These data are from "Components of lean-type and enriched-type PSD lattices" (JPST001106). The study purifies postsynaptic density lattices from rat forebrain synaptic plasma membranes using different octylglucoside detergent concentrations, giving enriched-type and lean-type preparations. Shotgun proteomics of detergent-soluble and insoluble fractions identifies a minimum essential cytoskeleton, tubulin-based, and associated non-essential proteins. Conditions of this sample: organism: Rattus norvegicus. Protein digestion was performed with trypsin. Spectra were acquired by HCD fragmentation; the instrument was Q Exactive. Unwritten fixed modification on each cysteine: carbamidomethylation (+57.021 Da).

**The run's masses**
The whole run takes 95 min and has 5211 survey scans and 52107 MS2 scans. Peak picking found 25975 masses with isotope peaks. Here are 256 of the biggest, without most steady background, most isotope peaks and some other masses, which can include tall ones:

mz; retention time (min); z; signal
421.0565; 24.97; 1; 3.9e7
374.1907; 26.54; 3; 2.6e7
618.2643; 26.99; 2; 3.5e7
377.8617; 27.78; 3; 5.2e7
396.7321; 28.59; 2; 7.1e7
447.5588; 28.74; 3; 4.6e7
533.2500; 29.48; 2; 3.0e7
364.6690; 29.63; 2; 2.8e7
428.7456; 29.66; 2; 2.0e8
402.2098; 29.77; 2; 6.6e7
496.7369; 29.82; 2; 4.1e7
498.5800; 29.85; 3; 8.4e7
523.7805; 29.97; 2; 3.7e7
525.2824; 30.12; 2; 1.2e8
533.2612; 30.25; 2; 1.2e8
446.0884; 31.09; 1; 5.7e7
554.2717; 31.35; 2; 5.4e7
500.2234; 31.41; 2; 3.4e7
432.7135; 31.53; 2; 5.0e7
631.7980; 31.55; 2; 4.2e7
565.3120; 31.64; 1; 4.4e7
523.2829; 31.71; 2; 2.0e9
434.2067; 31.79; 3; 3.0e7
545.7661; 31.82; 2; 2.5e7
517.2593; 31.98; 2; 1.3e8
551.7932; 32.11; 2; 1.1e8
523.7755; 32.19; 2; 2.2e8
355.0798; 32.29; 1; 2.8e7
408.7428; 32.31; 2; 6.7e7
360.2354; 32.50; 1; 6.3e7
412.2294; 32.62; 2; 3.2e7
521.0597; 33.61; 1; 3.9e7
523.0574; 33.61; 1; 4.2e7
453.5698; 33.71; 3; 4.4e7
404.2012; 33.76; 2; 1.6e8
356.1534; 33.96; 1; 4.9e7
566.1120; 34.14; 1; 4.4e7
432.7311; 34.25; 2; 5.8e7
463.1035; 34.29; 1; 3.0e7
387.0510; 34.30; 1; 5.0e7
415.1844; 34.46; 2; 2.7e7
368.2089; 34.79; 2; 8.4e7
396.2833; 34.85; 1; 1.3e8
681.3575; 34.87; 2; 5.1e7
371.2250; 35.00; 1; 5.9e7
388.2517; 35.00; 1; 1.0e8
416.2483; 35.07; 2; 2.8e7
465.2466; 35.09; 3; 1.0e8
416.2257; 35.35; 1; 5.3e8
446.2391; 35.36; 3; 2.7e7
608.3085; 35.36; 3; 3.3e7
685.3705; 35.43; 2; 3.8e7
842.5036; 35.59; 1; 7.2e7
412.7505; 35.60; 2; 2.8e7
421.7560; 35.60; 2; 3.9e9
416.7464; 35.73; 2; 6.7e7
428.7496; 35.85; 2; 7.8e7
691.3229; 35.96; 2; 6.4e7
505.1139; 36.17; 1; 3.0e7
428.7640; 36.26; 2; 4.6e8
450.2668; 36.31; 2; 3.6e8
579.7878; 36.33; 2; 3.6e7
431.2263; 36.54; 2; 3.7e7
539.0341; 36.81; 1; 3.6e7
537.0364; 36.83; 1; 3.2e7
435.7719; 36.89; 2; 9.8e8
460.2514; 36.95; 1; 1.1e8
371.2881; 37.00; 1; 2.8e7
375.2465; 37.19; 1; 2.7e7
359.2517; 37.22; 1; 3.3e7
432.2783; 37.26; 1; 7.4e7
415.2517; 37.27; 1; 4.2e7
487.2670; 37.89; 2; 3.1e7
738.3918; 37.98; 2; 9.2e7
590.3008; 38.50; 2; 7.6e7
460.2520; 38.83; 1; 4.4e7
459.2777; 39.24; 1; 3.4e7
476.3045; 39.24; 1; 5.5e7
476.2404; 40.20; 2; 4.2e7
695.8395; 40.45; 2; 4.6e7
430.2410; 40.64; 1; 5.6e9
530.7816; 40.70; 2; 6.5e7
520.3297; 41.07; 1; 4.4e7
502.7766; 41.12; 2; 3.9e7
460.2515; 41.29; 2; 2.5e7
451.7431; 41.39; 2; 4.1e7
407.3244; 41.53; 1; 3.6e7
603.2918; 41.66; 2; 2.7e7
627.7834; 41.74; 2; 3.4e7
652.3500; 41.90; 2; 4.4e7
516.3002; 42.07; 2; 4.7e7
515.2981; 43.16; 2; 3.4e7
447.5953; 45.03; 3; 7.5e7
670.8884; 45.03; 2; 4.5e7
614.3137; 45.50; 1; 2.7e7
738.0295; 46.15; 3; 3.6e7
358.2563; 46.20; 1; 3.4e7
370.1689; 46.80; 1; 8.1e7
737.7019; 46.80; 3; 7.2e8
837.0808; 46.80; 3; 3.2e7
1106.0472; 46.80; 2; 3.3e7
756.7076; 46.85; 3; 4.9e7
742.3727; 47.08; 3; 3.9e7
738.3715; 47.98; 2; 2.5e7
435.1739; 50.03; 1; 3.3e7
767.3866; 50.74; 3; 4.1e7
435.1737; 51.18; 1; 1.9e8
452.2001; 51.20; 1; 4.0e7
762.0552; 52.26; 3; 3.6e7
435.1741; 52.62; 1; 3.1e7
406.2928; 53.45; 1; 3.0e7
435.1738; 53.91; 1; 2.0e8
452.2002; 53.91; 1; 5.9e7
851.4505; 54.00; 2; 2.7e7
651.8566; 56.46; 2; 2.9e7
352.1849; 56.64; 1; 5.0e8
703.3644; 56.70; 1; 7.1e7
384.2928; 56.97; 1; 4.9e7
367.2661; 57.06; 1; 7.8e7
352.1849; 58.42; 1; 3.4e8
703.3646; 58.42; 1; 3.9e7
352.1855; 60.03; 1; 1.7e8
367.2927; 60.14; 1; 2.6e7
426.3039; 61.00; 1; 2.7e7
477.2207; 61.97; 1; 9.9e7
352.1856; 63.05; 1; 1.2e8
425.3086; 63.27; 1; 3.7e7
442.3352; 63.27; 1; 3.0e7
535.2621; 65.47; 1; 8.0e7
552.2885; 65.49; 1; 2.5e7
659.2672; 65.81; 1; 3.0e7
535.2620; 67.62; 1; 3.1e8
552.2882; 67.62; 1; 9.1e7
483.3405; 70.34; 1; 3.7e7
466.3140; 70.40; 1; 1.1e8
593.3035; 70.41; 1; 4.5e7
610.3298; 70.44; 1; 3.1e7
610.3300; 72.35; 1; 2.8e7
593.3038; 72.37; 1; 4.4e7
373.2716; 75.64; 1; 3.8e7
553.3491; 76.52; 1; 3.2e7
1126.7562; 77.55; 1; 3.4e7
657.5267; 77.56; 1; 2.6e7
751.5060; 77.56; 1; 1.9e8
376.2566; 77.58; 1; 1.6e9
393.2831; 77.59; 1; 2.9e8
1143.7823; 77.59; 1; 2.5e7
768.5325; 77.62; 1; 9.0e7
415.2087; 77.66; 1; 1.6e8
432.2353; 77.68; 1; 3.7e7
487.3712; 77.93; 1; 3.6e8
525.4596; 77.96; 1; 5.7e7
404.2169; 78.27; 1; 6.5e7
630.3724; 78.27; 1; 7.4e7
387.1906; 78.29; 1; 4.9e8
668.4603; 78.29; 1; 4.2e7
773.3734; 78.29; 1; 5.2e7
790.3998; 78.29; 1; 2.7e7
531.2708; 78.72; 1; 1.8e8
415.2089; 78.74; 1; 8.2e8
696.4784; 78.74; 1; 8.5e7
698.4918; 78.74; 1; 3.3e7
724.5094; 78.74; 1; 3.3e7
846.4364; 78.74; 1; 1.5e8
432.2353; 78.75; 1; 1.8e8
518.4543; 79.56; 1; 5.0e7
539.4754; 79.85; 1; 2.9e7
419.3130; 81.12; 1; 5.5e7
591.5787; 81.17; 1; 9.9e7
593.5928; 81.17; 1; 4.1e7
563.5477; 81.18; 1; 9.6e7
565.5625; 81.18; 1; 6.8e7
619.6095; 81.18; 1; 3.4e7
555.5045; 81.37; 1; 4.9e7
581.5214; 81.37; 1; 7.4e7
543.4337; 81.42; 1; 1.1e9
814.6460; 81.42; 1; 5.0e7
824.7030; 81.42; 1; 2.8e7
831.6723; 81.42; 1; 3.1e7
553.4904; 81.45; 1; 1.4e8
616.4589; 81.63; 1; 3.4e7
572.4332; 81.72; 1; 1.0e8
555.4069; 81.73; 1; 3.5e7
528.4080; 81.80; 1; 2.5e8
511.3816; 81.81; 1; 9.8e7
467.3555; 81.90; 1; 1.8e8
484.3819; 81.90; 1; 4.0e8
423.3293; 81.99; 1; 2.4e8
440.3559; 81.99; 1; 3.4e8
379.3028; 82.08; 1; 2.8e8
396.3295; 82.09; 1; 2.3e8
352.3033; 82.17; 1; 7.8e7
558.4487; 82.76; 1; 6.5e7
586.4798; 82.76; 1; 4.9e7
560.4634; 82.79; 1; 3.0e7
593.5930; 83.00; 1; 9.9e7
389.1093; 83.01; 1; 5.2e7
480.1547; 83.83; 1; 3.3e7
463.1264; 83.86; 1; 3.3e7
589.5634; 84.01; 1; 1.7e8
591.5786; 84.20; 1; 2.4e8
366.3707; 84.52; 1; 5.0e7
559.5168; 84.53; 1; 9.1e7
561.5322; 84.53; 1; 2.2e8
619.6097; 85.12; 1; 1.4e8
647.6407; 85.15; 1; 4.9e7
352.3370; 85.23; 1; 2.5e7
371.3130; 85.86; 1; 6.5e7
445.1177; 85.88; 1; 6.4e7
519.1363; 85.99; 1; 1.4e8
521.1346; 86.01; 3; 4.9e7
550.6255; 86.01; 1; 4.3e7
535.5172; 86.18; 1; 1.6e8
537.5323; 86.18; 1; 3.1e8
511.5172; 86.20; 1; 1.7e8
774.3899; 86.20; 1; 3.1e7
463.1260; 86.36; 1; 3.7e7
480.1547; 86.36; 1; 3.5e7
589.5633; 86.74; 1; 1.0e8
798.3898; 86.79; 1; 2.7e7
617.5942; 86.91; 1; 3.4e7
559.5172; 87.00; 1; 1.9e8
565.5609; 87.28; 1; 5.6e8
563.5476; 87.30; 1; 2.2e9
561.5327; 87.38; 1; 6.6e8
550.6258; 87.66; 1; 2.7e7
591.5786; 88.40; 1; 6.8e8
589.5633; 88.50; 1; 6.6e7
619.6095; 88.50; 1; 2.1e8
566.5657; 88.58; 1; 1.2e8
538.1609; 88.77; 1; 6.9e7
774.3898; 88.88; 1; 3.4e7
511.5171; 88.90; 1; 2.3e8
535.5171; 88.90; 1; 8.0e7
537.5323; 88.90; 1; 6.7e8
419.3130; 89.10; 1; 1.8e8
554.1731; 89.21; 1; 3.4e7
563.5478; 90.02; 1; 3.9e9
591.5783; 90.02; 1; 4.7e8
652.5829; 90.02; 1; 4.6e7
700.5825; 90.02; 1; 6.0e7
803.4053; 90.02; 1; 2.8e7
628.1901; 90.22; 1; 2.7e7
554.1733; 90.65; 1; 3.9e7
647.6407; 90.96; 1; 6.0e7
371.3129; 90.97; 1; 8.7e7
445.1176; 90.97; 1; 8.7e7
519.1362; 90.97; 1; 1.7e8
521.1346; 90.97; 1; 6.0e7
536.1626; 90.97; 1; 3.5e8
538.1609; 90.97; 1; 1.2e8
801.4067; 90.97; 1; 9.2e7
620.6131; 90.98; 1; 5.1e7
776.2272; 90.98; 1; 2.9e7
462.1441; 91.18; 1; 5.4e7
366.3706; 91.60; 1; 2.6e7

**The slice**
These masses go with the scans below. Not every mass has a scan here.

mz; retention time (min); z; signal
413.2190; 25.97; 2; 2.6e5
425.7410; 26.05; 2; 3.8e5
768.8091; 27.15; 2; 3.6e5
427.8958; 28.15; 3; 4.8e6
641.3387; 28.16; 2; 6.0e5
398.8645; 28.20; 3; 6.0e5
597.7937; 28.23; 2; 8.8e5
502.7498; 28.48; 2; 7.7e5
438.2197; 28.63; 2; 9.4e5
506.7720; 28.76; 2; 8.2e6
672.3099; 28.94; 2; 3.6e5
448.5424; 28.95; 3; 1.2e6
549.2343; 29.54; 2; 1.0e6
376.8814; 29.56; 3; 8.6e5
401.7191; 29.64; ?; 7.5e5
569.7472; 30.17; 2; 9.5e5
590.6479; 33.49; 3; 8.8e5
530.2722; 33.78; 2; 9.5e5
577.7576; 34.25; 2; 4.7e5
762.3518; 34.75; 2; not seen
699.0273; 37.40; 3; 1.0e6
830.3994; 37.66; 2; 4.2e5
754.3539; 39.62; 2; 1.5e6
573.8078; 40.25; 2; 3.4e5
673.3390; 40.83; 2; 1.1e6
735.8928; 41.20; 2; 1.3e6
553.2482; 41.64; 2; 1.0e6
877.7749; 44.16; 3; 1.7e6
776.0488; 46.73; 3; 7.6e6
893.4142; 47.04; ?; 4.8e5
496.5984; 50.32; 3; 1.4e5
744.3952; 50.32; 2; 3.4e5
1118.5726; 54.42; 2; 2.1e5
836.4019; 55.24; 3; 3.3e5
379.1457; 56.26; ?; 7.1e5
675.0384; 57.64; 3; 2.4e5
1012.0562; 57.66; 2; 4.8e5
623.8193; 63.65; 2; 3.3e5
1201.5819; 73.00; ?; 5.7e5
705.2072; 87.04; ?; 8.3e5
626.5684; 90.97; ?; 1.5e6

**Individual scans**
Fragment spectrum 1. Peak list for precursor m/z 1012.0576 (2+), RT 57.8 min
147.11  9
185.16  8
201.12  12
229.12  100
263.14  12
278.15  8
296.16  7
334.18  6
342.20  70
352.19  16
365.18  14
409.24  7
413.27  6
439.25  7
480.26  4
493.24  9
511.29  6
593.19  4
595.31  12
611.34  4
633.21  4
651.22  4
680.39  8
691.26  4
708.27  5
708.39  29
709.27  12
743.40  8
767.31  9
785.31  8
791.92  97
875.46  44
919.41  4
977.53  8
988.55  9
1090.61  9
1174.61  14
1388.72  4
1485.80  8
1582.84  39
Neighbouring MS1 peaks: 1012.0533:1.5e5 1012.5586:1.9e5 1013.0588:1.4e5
Candidate: VELVPPTLGEIPTAIQSMK [confident, 99%]
Assigned peaks: 147.11 [y1], 201.12 [a2], 229.12 [b2], 278.15 [y2], 296.16 [int. PPT], 342.20 [b3], 365.18 [y3], 409.24 [int. PPTL], 439.25 [int. ELVP], 493.24 [y4], 511.29 [int. PTAIQ], 595.31 [int. PPTLGE], 611.34 [int. PTLGEI], 743.40 [y14++], 791.92 [y15++], 875.46 [y8], 988.55 [y9], 1174.61 [y11], 1388.72 [y13], 1485.80 [y14], 1582.84 [y15]

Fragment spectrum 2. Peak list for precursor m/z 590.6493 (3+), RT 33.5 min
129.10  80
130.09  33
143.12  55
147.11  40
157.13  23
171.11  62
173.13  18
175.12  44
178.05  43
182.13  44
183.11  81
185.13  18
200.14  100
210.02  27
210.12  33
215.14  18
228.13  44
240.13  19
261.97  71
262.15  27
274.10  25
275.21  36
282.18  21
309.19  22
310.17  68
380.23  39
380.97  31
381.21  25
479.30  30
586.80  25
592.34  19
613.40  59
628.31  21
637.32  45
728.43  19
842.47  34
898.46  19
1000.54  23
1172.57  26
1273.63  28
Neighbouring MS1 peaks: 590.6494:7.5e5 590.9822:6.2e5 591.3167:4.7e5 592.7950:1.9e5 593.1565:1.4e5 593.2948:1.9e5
Candidate: QVVAVTGDGTNDGPALKK [confident, 99%]
Assigned peaks: 129.10 [y1-H2O], 130.09 [y1-NH3], 143.12 [int. VA-CO], 147.11 [y1], 157.13 [int. AL-CO], 171.11 [int. VA], 185.13 [int. AL], 200.14 [a2], 210.12 [b2-H2O], 228.13 [b2], 274.10 [int. TGD], 275.21 [y2], 282.18 [int. PAL], 309.19 [b3-H2O], 310.17 [b3-NH3], 380.23 [b4-H2O], 381.21 [b4-NH3], 479.30 [b5-H2O], 586.80 [y12++], 613.40 [y6], 628.31 [y13-H2O++], 637.32 [y13++], 728.43 [y7], 842.47 [y8], 1000.54 [y10], 1273.63 [y13]

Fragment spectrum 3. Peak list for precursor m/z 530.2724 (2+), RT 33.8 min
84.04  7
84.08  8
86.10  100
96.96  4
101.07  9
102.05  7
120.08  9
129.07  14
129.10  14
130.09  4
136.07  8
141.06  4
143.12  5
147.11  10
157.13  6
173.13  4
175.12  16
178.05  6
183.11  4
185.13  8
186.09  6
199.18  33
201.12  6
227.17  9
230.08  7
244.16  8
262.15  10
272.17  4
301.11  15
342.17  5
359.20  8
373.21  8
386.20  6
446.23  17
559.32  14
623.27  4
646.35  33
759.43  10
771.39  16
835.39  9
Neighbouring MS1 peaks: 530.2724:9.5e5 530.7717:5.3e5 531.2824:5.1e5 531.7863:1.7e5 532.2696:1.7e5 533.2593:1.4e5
Candidate: AGGDLSLSPSR [confident, 99%]
Assigned peaks: 86.10 [immonium L/I], 101.07 [a2], 129.07 [b2], 173.13 [int. LS-CO], 175.12 [y1], 183.11 [int. LS-H2O], 186.09 [b3], 201.12 [int. LS], 230.08 [int. GGD], 262.15 [y2], 301.11 [b4], 342.17 [y3-NH3], 359.20 [y3], 446.23 [y4], 559.32 [y5], 646.35 [y6], 759.43 [y7]

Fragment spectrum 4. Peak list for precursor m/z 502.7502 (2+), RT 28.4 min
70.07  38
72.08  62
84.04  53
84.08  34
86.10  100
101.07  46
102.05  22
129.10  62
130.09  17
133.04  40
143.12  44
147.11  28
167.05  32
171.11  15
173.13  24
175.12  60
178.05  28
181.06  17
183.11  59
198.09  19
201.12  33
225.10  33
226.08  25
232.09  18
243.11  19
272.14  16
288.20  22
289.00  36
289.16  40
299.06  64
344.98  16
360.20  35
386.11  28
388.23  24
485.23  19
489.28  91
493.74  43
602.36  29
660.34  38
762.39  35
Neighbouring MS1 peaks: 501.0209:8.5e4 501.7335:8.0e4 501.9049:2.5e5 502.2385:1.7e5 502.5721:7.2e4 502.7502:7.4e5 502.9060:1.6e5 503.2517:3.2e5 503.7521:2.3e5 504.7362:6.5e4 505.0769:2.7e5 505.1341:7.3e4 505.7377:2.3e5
Candidate: QNCLTVNR [confident, 99%]
Assigned peaks: 72.08 [immonium V], 84.04 [immonium Q-NH3], 86.10 [immonium L/I], 101.07 [a1], 133.04 [immonium C(cam)], 173.13 [int. TV-CO], 175.12 [y1], 183.11 [int. TV-H2O], 201.12 [int. TV], 225.10 [b2-H2O], 226.08 [b2-NH3], 243.11 [b2], 272.14 [y2-NH3], 289.16 [y2], 386.11 [b3-NH3], 388.23 [y3], 489.28 [y4], 493.74 [prec-H2O++], 602.36 [y5], 762.39 [y6]

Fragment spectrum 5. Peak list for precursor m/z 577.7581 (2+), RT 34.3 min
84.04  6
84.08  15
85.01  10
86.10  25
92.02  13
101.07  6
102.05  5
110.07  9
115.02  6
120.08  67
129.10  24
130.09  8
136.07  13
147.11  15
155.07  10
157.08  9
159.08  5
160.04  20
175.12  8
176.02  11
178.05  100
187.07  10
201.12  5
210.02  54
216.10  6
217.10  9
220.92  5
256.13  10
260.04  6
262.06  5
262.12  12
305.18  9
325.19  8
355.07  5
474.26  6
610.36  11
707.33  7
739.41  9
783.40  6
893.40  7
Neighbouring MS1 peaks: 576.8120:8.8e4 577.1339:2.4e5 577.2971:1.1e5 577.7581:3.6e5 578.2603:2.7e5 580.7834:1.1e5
Candidate: FNADCELSAK [probable, 90%]
Assigned peaks: 84.04 [immonium E-H2O], 84.08 [immonium K-NH3], 86.10 [immonium L/I], 102.05 [immonium E], 120.08 [immonium F], 129.10 [y1-H2O], 130.09 [y1-NH3], 147.11 [y1], 201.12 [y2-NH3], 262.12 [b2], 305.18 [y3], 707.33 [y6], 893.40 [y8]

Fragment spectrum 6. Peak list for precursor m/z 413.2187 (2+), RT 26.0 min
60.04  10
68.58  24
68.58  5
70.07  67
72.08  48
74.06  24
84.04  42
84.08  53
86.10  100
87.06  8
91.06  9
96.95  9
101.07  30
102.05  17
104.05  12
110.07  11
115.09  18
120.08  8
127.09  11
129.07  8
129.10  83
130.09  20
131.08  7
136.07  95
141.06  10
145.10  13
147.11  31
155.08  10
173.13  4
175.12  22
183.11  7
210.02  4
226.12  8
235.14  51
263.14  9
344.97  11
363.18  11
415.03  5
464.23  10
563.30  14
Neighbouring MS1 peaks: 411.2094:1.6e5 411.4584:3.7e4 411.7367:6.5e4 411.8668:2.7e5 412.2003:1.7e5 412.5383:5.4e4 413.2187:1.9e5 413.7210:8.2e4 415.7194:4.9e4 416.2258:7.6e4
Candidate: YVVTSEK [probable, 95%]
Assigned peaks: 60.04 [immonium S], 72.08 [immonium V], 74.06 [immonium T], 84.04 [immonium E-H2O], 84.08 [immonium K-NH3], 102.05 [immonium E], 129.10 [y1-H2O], 130.09 [y1-NH3], 136.07 [immonium Y], 147.11 [y1], 235.14 [a2], 263.14 [b2], 363.18 [y3], 464.23 [y4], 563.30 [y5]

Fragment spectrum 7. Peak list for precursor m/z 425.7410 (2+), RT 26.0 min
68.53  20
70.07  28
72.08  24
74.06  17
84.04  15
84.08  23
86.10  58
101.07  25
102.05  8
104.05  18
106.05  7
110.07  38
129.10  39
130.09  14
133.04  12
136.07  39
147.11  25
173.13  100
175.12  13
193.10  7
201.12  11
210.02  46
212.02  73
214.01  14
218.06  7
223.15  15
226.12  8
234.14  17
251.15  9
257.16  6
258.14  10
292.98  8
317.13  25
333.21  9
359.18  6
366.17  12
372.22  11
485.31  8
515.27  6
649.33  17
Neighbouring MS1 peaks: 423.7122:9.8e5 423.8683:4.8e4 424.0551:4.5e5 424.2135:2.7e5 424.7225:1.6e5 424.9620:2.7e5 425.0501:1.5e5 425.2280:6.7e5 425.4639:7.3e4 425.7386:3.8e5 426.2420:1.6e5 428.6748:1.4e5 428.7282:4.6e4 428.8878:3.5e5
Candidate: HIDPIQK [probable, 85%]
Assigned peaks: 70.07 [immonium P], 84.04 [immonium Q-NH3], 84.08 [immonium K-NH3], 86.10 [immonium L/I], 101.07 [immonium Q], 110.07 [immonium H], 129.10 [y1-H2O], 130.09 [y1-NH3], 147.11 [y1], 223.15 [a2], 251.15 [b2], 257.16 [y2-H2O], 258.14 [y2-NH3], 366.17 [b3], 485.31 [y4]

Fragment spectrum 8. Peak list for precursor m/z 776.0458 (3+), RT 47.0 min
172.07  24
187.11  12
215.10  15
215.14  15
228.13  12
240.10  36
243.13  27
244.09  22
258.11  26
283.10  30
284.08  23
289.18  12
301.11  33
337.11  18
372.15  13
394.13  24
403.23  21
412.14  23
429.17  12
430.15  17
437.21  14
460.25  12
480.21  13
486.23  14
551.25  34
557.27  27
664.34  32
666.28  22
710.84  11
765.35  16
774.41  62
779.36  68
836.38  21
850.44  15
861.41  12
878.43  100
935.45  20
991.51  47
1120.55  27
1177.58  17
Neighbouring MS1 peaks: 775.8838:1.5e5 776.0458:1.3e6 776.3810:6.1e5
Candidate: LGEHNIDVLEGGEQFIDAEKI [probable, 90%]
Assigned peaks: 187.11 [int. DV-CO], 215.10 [int. DV], 215.14 [int. LE-CO], 228.13 [int. NI], 240.10 [int. EQ-H2O], 243.13 [int. LE], 244.09 [int. EGG], 258.11 [int. EQ], 372.15 [int. GGEQ], 437.21 [b4], 480.21 [int. HNID], 551.25 [b5], 664.34 [b6], 779.36 [b7], 850.44 [a8], 861.41 [b8-NH3], 878.43 [b8], 991.51 [b9], 1120.55 [b10], 1177.58 [b11]

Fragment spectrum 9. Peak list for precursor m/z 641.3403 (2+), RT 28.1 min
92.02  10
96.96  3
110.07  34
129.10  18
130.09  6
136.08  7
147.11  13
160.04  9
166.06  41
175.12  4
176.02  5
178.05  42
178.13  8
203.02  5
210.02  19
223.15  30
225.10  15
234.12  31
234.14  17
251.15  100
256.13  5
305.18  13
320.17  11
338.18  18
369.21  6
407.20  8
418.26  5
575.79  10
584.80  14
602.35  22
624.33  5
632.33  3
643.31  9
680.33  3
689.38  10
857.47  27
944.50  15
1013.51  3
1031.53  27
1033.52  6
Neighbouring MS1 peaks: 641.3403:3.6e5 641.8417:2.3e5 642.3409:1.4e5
Candidate: LHSSPASPSLASK [confident, 99%]
Assigned peaks: 110.07 [immonium H], 129.10 [y1-H2O], 130.09 [y1-NH3], 147.11 [y1], 223.15 [a2], 225.10 [int. HS], 234.14 [y2], 251.15 [b2], 256.13 [int. SPA], 305.18 [y3], 320.17 [b3-H2O], 338.18 [b3], 369.21 [int. PSLA], 407.20 [b4-H2O], 418.26 [y4], 575.79 [y12-H2O++], 584.80 [y12++], 602.35 [y6], 632.33 [prec-H2O++], 680.33 [b7], 689.38 [y7], 857.47 [y9], 944.50 [y10], 1031.53 [y11]

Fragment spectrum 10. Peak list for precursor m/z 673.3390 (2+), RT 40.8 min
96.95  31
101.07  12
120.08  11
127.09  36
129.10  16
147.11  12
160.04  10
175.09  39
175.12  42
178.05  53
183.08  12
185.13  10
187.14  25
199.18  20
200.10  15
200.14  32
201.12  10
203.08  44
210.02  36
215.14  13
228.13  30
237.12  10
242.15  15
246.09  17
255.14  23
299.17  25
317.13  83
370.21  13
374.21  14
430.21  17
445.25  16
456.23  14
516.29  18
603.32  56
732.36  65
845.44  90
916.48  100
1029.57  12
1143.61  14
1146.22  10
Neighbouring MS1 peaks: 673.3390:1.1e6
Candidate: AMNLALESAAAQR [probable, 90%]
Assigned peaks: 101.07 [immonium Q], 175.09 [a2], 175.12 [y1], 185.13 [int. LA], 200.10 [int. AQ], 200.14 [int. NL-CO], 203.08 [b2], 228.13 [int. NL], 246.09 [int. MN], 299.17 [int. NLA], 317.13 [b3], 374.21 [y3], 430.21 [b4], 445.25 [y4], 516.29 [y5], 603.32 [y6], 732.36 [y7], 845.44 [y8], 916.48 [y9], 1029.57 [y10], 1143.61 [y11]

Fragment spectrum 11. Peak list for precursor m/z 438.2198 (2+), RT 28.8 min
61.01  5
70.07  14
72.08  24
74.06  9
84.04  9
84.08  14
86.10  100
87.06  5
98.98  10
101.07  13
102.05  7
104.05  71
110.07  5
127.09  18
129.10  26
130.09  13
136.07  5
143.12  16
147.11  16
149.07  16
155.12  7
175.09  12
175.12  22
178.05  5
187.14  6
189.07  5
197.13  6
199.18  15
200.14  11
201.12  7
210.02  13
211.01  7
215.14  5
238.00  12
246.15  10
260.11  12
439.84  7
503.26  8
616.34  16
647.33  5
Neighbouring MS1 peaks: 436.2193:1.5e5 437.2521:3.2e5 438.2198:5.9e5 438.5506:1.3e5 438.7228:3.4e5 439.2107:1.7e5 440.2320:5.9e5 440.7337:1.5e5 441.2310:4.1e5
Candidate: MQLQEAR [confident, 98%]
Assigned peaks: 84.04 [immonium E-H2O], 86.10 [immonium L/I], 101.07 [immonium Q], 102.05 [immonium E], 104.05 [immonium M], 175.12 [y1], 246.15 [y2], 260.11 [b2], 503.26 [y4], 616.34 [y5]

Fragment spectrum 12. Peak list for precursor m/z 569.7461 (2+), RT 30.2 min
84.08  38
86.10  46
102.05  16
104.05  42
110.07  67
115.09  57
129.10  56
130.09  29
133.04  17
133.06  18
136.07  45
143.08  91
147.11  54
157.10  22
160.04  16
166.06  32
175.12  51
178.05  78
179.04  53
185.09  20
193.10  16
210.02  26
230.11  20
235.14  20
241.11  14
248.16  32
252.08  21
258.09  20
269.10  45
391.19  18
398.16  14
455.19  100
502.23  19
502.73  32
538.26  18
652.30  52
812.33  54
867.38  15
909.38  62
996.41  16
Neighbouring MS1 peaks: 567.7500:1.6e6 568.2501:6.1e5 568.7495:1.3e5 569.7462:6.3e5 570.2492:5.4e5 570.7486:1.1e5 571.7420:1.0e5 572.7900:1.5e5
Candidate: AASPCNFSER [confident, 99%]
Assigned peaks: 102.05 [immonium E], 115.09 [a2], 133.04 [immonium C(cam)], 143.08 [b2], 175.12 [y1], 230.11 [b3], 391.19 [y3], 398.16 [y6-NH3++], 455.19 [y7++], 538.26 [y4], 652.30 [y5], 812.33 [y6], 909.38 [y7], 996.41 [y8]

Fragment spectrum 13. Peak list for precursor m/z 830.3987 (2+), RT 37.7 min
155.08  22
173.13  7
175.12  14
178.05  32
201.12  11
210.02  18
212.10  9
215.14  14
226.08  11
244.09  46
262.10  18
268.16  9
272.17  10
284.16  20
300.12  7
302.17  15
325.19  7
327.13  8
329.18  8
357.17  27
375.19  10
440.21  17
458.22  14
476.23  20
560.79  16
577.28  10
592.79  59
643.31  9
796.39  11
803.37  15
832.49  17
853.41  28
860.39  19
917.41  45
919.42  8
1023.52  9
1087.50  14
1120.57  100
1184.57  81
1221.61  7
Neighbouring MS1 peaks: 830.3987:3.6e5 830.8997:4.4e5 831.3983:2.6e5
Candidate: SSSLTPGLGGPESM[Oxidation]APR [confident, 99%]
Assigned peaks: 155.08 [int. PG], 173.13 [int. SL-CO], 175.12 [y1], 201.12 [int. SL], 212.10 [int. GGP], 215.14 [int. LT], 244.09 [b3-H2O], 262.10 [b3], 268.16 [int. PGL], 272.17 [y2], 284.16 [int. SLT-H2O], 302.17 [int. SLT], 325.19 [int. PGLG], 357.17 [b4-H2O], 375.19 [b4], 458.22 [b5-H2O], 476.23 [b5], 560.79 [y12-CH4SO++], 577.28 [y5], 592.79 [y12++], 643.31 [y13++], 796.39 [y8-CH4SO], 803.37 [y7], 853.41 [y9-CH4SO], 860.39 [y8], 917.41 [y9], 1023.52 [y11-CH4SO], 1120.57 [y12-CH4SO], 1184.57 [y12], 1221.61 [y13-CH4SO]

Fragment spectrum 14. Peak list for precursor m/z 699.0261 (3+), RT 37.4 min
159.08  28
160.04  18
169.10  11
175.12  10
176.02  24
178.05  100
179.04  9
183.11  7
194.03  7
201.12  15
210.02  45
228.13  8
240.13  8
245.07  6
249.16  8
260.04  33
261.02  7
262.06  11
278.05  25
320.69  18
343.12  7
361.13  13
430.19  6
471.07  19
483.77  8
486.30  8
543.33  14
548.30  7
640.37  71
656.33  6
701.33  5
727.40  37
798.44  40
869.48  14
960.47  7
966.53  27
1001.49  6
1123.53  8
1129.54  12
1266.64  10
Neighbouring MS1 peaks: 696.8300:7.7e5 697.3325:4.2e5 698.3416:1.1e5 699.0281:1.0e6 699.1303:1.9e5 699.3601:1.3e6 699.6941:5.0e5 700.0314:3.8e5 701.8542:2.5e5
Candidate: SASDINLKGDQPAASPGPTLR [confident, 99%]
Assigned peaks: 159.08 [b2], 169.10 [int. PA], 175.12 [y1], 228.13 [int. IN], 240.13 [int. PAA], 320.69 [y6++], 343.12 [b4-H2O], 361.13 [b4], 430.19 [int. SDIN], 483.77 [y10++], 486.30 [y4], 640.37 [y6], 727.40 [y7], 798.44 [y8], 869.48 [y9], 966.53 [y10], 1001.49 [b10], 1129.54 [b11], 1266.64 [y13]

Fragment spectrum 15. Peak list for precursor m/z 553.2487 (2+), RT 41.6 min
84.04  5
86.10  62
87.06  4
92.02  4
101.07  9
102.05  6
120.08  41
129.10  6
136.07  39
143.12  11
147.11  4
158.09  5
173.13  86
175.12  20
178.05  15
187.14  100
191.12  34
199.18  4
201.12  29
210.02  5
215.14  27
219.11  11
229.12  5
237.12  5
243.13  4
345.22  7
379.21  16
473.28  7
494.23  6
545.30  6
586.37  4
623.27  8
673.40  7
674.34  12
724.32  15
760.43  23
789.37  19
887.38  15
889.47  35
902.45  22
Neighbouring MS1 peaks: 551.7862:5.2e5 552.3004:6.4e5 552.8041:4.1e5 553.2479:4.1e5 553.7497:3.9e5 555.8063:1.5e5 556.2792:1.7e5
Candidate: AFYTEDFGR [confident, 99%]
Assigned peaks: 84.04 [immonium E-H2O], 102.05 [immonium E], 120.08 [immonium F], 136.07 [immonium Y], 158.09 [y1-NH3], 175.12 [y1], 191.12 [a2], 219.11 [b2], 379.21 [y3], 494.23 [y4], 623.27 [y5], 724.32 [y6], 887.38 [y7]
Probable co-eluting peptide: TLESSIQGLR, charge 2, m/z 552.30; its peaks: 215.14 [b2], 345.22 [y3], 473.28 [y4], 586.37 [y5], 673.40 [y6], 760.43 [y7], 889.47 [y8]

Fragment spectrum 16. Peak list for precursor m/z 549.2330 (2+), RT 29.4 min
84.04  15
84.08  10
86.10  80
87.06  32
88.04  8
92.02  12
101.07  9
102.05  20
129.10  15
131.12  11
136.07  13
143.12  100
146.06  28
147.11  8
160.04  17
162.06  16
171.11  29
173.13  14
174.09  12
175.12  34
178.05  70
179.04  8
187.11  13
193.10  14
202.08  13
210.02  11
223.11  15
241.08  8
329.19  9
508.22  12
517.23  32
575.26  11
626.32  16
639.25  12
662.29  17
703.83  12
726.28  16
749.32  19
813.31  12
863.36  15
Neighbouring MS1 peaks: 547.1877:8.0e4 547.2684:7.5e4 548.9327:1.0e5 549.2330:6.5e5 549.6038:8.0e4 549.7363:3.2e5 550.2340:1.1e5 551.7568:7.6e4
Candidate: GLNSSMDM[Oxidation]AR [probable, 85%] or GLNSSM[Oxidation]DMAR [unlikely, 5%]
Assigned peaks for the leading candidate: 86.10 [immonium L/I], 87.06 [immonium N], 88.04 [immonium D], 143.12 [a2], 171.11 [b2], 175.12 [y1], 329.19 [y3-CH4SO], 508.22 [y4], 517.23 [prec-CH4SO++], 575.26 [y5-CH4SO], 639.25 [y5], 662.29 [y6-CH4SO], 726.28 [y6], 749.32 [y7-CH4SO], 813.31 [y7], 863.36 [y8-CH4SO]

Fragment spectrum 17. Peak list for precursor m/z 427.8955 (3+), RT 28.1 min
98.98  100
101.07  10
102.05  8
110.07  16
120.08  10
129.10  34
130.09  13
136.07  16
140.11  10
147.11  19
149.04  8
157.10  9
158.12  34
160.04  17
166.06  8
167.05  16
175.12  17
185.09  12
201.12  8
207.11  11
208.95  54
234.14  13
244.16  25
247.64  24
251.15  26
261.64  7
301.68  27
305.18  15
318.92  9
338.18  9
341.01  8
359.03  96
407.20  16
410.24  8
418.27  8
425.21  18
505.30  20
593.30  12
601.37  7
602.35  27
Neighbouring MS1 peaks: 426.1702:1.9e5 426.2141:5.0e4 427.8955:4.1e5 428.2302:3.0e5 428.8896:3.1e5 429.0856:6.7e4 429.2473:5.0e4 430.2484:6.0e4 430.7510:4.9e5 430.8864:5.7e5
Same neutral mass as scan 9, at another charge and at about the same time. Shared peaks include that scan's b2, b3, y1, y2, y3, y4 and y6.
Candidate: LHSSPASPSLASK [confident, 99%]
Assigned peaks: 110.07 [immonium H], 129.10 [y1-H2O], 130.09 [y1-NH3], 147.11 [y1], 201.12 [y4-NH3++], 234.14 [y2], 251.15 [b2], 261.64 [b5++], 301.68 [y6++], 305.18 [y3], 338.18 [b3], 407.20 [b4-H2O], 418.27 [y4], 425.21 [b4], 505.30 [y5], 593.30 [b6], 602.35 [y6]

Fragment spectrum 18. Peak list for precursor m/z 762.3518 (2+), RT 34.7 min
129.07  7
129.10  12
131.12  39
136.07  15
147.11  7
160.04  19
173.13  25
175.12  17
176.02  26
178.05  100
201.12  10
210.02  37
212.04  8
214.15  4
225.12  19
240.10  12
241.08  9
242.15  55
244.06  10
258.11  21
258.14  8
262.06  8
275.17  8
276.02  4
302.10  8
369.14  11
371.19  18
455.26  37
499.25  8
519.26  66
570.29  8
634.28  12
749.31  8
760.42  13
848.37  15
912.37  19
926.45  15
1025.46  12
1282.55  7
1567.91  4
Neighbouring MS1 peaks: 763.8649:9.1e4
Candidate: LQEQIYDDPM[Oxidation]QK [confident, 99%]
Assigned peaks: 129.10 [y1-H2O], 136.07 [immonium Y], 147.11 [y1], 214.15 [a2], 225.12 [b2-NH3], 242.15 [b2], 258.14 [y2-NH3], 275.17 [y2], 371.19 [b3], 455.26 [y4-CH4SO], 499.25 [b4], 519.26 [y4], 570.29 [y5-CH4SO], 634.28 [y5], 749.31 [y6], 912.37 [y7], 1025.46 [y8], 1282.55 [y10]

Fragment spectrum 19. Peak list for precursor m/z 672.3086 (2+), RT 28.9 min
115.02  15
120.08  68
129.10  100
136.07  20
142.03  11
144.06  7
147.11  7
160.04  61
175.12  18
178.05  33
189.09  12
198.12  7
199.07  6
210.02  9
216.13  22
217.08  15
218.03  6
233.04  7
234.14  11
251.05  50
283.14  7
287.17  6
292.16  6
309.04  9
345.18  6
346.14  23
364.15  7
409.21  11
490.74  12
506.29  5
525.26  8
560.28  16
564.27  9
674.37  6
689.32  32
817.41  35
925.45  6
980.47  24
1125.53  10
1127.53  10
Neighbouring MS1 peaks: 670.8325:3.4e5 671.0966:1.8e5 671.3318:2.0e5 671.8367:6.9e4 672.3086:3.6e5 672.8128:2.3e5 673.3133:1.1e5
Candidate: DTFYKEQQER [confident, 99%]
Assigned peaks: 120.08 [immonium F], 136.07 [immonium Y], 175.12 [y1], 189.09 [a2], 199.07 [b2-H2O], 217.08 [b2], 292.16 [int. YK], 346.14 [b3-H2O], 364.15 [b3], 409.21 [y6++], 490.74 [y7++], 560.28 [y4], 564.27 [y8++], 689.32 [y5], 817.41 [y6], 980.47 [y7], 1127.53 [y8]

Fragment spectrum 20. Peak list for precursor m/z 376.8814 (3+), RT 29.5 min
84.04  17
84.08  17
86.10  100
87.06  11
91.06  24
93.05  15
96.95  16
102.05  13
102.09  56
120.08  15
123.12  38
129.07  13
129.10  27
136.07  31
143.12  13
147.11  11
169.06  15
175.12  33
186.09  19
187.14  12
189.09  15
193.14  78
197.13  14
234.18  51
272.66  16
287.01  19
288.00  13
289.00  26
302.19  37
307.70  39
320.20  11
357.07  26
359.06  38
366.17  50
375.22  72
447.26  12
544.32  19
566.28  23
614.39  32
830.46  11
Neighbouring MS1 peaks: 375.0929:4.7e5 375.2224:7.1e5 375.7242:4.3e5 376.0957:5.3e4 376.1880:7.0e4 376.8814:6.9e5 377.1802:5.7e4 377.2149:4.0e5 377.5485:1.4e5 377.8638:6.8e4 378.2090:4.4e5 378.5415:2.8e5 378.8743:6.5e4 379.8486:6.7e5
Candidate: GQISEPLKTR [probable, 90%]
Assigned peaks: 84.04 [immonium E-H2O], 84.08 [immonium K-NH3], 86.10 [immonium L/I], 102.05 [immonium E], 169.06 [b2-NH3], 175.12 [y1], 186.09 [b2], 307.70 [y5++], 614.39 [y5]

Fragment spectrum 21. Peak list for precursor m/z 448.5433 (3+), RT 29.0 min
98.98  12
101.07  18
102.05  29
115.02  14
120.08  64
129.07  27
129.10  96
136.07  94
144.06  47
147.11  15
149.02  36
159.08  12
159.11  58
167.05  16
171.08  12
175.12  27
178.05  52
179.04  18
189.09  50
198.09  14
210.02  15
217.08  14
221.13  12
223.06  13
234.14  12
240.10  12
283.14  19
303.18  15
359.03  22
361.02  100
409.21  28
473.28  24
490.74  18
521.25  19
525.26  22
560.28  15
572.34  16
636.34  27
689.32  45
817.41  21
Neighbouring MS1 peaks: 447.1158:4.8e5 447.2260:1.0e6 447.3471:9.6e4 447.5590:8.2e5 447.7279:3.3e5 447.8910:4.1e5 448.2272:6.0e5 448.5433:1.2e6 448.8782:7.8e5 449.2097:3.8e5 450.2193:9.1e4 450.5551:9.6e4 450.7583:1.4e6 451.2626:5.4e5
Same neutral mass as scan 19, at another charge and at about the same time. The peaks in common include that scan's b2, y1, y4, y5, y6, y6++ and y7++.
Candidate: DTFYKEQQER [confident, 99%]
Assigned peaks: 101.07 [immonium Q], 102.05 [immonium E], 120.08 [immonium F], 136.07 [immonium Y], 175.12 [y1], 189.09 [a2], 217.08 [b2], 409.21 [y6++], 490.74 [y7++], 560.28 [y4], 689.32 [y5], 817.41 [y6]

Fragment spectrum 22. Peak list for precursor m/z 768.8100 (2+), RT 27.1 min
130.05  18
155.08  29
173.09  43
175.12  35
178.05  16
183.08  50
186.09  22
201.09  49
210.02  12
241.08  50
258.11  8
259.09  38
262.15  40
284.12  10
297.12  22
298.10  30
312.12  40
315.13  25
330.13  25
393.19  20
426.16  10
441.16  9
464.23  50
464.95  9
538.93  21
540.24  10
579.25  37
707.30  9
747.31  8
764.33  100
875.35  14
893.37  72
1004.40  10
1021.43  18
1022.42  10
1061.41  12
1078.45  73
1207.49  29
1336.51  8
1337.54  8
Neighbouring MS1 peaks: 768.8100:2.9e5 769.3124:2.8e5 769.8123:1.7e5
Candidate: EAEEGQEGQDAMSR [confident, 99%]
Assigned peaks: 173.09 [a2], 175.12 [y1], 183.08 [b2-H2O], 186.09 [int. GQ], 201.09 [b2], 241.08 [int. EE-H2O], 258.11 [int. QE], 259.09 [int. EE], 262.15 [y2], 297.12 [int. EGQ-H2O], 312.12 [b3-H2O], 315.13 [int. EGQ], 330.13 [b3], 393.19 [y3], 441.16 [b4-H2O], 464.23 [y4], 579.25 [y5], 707.30 [y6], 747.31 [y7-NH3], 764.33 [y7], 893.37 [y8], 1004.40 [y9-NH3], 1021.43 [y9], 1078.45 [y10], 1207.49 [y11]

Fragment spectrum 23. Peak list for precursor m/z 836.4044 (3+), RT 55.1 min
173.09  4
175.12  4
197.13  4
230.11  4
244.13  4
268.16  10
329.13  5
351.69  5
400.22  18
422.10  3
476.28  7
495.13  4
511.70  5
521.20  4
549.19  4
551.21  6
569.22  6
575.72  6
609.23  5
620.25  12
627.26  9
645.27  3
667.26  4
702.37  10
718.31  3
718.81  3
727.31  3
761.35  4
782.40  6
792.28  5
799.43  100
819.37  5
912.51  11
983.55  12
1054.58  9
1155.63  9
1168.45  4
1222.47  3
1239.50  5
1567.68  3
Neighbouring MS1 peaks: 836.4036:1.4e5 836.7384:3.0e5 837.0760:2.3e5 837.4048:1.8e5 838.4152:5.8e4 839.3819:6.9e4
Candidate: VSCSDNEFTQALTAAIPPESLTR [confident, 99%]
Assigned peaks: 173.09 [int. TA], 175.12 [y1], 230.11 [int. TQ], 244.13 [int. TAA], 329.13 [b3-H2O], 351.69 [y6++], 400.22 [y7++], 476.28 [y4], 521.20 [a5], 549.19 [b5], 702.37 [y6], 782.40 [y7-NH3], 792.28 [b7], 799.43 [y7], 912.51 [y8], 983.55 [y9], 1054.58 [y10], 1155.63 [y11], 1168.45 [b10], 1222.47 [b11-NH3], 1239.50 [b11]

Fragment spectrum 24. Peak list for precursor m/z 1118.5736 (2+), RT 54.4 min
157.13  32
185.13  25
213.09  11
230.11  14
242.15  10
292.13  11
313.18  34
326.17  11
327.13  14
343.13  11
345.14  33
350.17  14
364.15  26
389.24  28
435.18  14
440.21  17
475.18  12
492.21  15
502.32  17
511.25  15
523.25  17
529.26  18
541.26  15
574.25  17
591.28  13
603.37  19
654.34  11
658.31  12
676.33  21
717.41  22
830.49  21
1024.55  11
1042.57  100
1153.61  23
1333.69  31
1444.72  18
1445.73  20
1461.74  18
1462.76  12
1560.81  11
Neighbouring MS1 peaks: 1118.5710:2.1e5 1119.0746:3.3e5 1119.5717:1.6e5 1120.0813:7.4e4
Candidate: AIQTDFVQYQPDLNTILEK [confident, 99%]
Assigned peaks: 157.13 [a2], 185.13 [b2], 213.09 [int. PD], 230.11 [int. QT], 242.15 [int. IQ], 292.13 [int. QY], 313.18 [b3], 326.17 [int. PDL], 327.13 [int. QTD-H2O], 345.14 [int. QTD], 364.15 [int. TDF], 389.24 [y3], 440.21 [int. PDLN], 492.21 [int. QTDF], 502.32 [y4], 511.25 [b5-H2O], 529.26 [b5], 603.37 [y5], 654.34 [int. PDLNTI], 658.31 [b6-H2O], 676.33 [b6], 717.41 [y6], 830.49 [y7], 1024.55 [y9-H2O], 1042.57 [y9], 1153.61 [y10-NH3], 1333.69 [y11], 1444.72 [y12-NH3], 1445.73 [y12-NH3 isotope], 1461.74 [y12], 1560.81 [y13]

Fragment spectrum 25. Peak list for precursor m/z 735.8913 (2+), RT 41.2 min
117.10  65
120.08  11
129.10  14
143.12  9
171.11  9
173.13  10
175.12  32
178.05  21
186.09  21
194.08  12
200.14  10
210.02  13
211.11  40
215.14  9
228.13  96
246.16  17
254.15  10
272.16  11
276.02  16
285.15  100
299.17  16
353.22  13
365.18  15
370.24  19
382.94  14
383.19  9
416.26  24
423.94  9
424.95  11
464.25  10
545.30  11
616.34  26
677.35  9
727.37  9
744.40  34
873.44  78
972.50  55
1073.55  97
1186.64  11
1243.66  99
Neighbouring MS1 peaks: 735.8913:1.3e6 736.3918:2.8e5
Candidate: VQGLTVEQAEAVAR [probable, 90%]
Assigned peaks: 143.12 [int. GL-CO], 171.11 [int. GL], 175.12 [y1], 186.09 [int. QG], 200.14 [a2], 211.11 [b2-NH3], 215.14 [int. LT], 228.13 [b2], 246.16 [y2], 254.15 [int. GLT-H2O], 272.16 [int. GLT], 285.15 [b3], 299.17 [int. QGL], 416.26 [y4], 545.30 [y5], 616.34 [y6], 727.37 [prec-NH3++], 744.40 [y7], 873.44 [y8], 972.50 [y9], 1073.55 [y10], 1186.64 [y11], 1243.66 [y12]

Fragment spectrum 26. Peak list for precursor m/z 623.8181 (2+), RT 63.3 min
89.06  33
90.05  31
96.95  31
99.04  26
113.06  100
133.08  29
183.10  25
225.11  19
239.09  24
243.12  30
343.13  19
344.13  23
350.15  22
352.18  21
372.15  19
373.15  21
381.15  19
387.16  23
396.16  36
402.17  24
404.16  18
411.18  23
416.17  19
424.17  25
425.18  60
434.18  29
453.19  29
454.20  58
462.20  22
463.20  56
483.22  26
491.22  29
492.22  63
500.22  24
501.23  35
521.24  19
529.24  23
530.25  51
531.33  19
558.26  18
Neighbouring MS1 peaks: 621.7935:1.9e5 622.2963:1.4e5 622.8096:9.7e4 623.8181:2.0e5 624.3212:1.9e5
Candidate: no peptide assigned

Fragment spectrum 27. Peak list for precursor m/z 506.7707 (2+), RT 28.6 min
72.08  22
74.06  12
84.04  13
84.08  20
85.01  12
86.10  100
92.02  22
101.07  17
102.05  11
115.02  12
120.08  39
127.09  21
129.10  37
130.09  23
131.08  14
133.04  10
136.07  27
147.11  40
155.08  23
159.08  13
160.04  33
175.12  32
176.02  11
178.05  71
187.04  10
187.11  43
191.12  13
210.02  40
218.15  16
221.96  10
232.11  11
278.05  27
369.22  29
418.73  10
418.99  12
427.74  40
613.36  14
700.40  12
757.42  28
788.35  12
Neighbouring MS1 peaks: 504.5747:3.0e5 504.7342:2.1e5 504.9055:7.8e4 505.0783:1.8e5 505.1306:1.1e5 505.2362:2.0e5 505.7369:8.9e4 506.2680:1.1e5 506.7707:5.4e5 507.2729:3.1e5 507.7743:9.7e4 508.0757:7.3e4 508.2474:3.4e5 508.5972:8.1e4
Candidate: TGPGSGPGALAK [confident, 99%]
Assigned peaks: 74.06 [a1], 84.08 [immonium K-NH3], 86.10 [immonium L/I], 129.10 [y1-H2O], 130.09 [y1-NH3], 131.08 [a2], 147.11 [y1], 159.08 [b2], 218.15 [y2], 418.73 [y10-H2O++], 427.74 [y10++], 613.36 [y7], 700.40 [y8], 757.42 [y9]

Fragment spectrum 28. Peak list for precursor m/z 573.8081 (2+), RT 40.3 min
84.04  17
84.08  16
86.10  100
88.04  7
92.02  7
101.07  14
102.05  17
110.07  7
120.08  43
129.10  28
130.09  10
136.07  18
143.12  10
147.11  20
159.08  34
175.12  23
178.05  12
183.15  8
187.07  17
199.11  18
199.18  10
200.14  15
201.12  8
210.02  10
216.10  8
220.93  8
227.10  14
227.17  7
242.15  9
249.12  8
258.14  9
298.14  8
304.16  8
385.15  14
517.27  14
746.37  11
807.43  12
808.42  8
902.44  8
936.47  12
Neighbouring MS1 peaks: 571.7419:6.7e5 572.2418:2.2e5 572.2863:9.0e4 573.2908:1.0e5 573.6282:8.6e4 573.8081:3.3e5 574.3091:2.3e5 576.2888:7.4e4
Candidate: IPEASLNFQK [probable, 90%]
Assigned peaks: 84.04 [immonium E-H2O], 84.08 [immonium K-NH3], 86.10 [immonium L/I], 101.07 [immonium Q], 102.05 [immonium E], 120.08 [immonium F], 129.10 [y1-H2O], 130.09 [y1-NH3], 147.11 [y1], 183.15 [a2], 258.14 [y2-NH3], 298.14 [int. PEA], 517.27 [y9++], 807.43 [y7], 936.47 [y8]

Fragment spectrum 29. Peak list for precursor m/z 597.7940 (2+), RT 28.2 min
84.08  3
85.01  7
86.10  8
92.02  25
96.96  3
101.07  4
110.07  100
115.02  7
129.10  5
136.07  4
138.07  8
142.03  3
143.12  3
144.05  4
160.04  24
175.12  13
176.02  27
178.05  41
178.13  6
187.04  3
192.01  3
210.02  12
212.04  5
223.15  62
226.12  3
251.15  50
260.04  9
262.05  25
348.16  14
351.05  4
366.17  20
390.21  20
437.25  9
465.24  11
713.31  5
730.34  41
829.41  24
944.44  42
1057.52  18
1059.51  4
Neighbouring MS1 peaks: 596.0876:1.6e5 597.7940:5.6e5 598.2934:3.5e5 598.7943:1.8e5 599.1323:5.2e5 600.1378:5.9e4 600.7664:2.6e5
Candidate: HLDVPQDSQR [confident, 99%]
Assigned peaks: 86.10 [immonium L/I], 101.07 [immonium Q], 110.07 [immonium H], 175.12 [y1], 223.15 [a2], 226.12 [int. PQ], 251.15 [b2], 348.16 [b3-H2O], 366.17 [b3], 390.21 [y3], 437.25 [a4], 465.24 [b4], 713.31 [y6-NH3], 730.34 [y6], 829.41 [y7], 944.44 [y8], 1057.52 [y9]

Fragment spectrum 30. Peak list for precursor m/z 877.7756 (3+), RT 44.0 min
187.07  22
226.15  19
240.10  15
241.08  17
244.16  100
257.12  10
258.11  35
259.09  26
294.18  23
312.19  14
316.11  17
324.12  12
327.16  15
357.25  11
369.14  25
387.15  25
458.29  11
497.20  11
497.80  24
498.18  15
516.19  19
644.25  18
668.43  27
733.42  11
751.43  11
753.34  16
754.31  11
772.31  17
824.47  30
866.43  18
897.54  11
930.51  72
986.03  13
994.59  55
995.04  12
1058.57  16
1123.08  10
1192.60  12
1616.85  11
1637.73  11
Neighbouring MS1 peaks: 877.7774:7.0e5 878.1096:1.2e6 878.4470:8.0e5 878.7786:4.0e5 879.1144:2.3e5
Candidate: AGEEEQQPDSRPEALPGATPLTLPK [confident, 99%]
Assigned peaks: 187.07 [int. GE], 226.15 [y2-H2O], 240.10 [b3-H2O], 241.08 [int. EE-H2O], 244.16 [y2], 257.12 [int. QQ], 258.11 [b3], 259.09 [int. EE], 294.18 [int. TPL-H2O], 312.19 [int. TPL], 316.11 [int. GEE], 327.16 [int. PGAT], 357.25 [y3], 369.14 [b4-H2O], 387.15 [b4], 458.29 [y4], 497.80 [y10++], 498.18 [b5-H2O], 516.19 [b5], 644.25 [b6], 668.43 [y6], 772.31 [b7], 824.47 [y16++], 897.54 [y9], 930.51 [y18++], 986.03 [y19-NH3++], 994.59 [y10], 1058.57 [y20++], 1123.08 [y21++], 1637.73 [b15]

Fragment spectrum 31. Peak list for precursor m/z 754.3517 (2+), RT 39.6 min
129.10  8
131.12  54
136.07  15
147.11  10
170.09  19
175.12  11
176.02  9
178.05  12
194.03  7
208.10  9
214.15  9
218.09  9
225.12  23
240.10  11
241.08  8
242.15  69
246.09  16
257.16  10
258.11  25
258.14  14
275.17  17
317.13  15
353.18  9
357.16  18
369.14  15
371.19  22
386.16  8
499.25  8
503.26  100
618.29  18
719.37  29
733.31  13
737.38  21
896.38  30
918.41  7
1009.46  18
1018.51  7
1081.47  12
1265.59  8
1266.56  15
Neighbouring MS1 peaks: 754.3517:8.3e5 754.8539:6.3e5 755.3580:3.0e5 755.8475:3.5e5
Compared with scan 18, this peptide measures about 16.00 Da lighter. The peaks in common include scan 18's b2, b3, b4, y1 and y2. Moved by the same mass: that scan's y4 to 503.26, y5 to 618.29, y6 to 733.31, y7 to 896.38, y8 to 1009.46.
Candidate: LQEQIYDDPMQK [confident, 99%]
Assigned peaks: 129.10 [y1-H2O], 136.07 [immonium Y], 147.11 [y1], 214.15 [a2], 225.12 [b2-NH3], 240.10 [int. QE-H2O], 242.15 [b2], 257.16 [y2-H2O], 258.11 [int. QE], 258.14 [y2-NH3], 275.17 [y2], 353.18 [b3-H2O], 357.16 [int. PMQ], 371.19 [b3], 386.16 [int. QEQ], 499.25 [b4], 503.26 [y4], 618.29 [y5], 733.31 [y6], 896.38 [y7], 1009.46 [y8], 1266.56 [y10]

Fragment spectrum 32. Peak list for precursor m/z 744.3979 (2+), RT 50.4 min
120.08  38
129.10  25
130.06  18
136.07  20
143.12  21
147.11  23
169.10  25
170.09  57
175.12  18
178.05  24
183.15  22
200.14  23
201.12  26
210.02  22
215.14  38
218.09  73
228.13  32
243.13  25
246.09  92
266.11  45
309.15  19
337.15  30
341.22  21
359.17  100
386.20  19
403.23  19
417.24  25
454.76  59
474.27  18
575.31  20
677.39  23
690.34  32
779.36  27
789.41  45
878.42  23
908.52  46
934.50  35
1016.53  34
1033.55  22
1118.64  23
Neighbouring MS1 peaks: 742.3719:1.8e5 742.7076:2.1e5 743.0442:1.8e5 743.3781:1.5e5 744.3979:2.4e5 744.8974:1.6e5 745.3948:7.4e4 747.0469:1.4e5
Candidate: NMLINIVDTAQQK [probable, 90%]
Assigned peaks: 129.10 [y1-H2O], 147.11 [y1], 218.09 [a2], 246.09 [b2], 341.22 [int. LIN], 359.17 [b3], 386.20 [y3-NH3], 403.23 [y3], 474.27 [y4], 575.31 [y5], 690.34 [y6], 789.41 [y7], 1016.53 [y9]

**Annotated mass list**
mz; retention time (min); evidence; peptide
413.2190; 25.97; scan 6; YVVTSEK
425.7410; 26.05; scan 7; HIDPIQK
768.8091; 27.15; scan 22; EAEEGQEGQDAMSR
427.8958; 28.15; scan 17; LHSSPASPSLASK
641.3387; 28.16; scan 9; LHSSPASPSLASK
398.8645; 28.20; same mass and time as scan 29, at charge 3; HLDVPQDSQR
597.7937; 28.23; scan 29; HLDVPQDSQR
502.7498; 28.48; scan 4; QNCLTVNR
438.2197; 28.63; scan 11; MQLQEAR
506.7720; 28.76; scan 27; TGPGSGPGALAK
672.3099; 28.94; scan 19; DTFYKEQQER
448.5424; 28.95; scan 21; DTFYKEQQER
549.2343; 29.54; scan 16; GLNSSMDM[Oxidation]AR (site uncertain)
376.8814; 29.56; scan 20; GQISEPLKTR
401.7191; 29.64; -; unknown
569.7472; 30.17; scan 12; AASPCNFSER
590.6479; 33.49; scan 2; QVVAVTGDGTNDGPALKK
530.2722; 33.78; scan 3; AGGDLSLSPSR
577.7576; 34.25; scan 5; FNADCELSAK
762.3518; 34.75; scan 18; LQEQIYDDPM[Oxidation]QK
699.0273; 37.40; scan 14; SASDINLKGDQPAASPGPTLR
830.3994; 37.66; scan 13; SSSLTPGLGGPESM[Oxidation]APR
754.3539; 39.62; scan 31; LQEQIYDDPMQK
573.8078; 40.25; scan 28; IPEASLNFQK
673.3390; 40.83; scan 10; AMNLALESAAAQR
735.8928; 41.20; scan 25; VQGLTVEQAEAVAR
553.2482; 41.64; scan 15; AFYTEDFGR
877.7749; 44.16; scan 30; AGEEEQQPDSRPEALPGATPLTLPK
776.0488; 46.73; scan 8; LGEHNIDVLEGGEQFIDAEKI
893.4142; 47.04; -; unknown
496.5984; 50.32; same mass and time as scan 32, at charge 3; NMLINIVDTAQQK
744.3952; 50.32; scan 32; NMLINIVDTAQQK
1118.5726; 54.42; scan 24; AIQTDFVQYQPDLNTILEK
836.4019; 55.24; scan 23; VSCSDNEFTQALTAAIPPESLTR
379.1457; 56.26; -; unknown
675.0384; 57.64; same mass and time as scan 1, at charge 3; VELVPPTLGEIPTAIQSMK
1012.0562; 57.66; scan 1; VELVPPTLGEIPTAIQSMK
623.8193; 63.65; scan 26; unknown
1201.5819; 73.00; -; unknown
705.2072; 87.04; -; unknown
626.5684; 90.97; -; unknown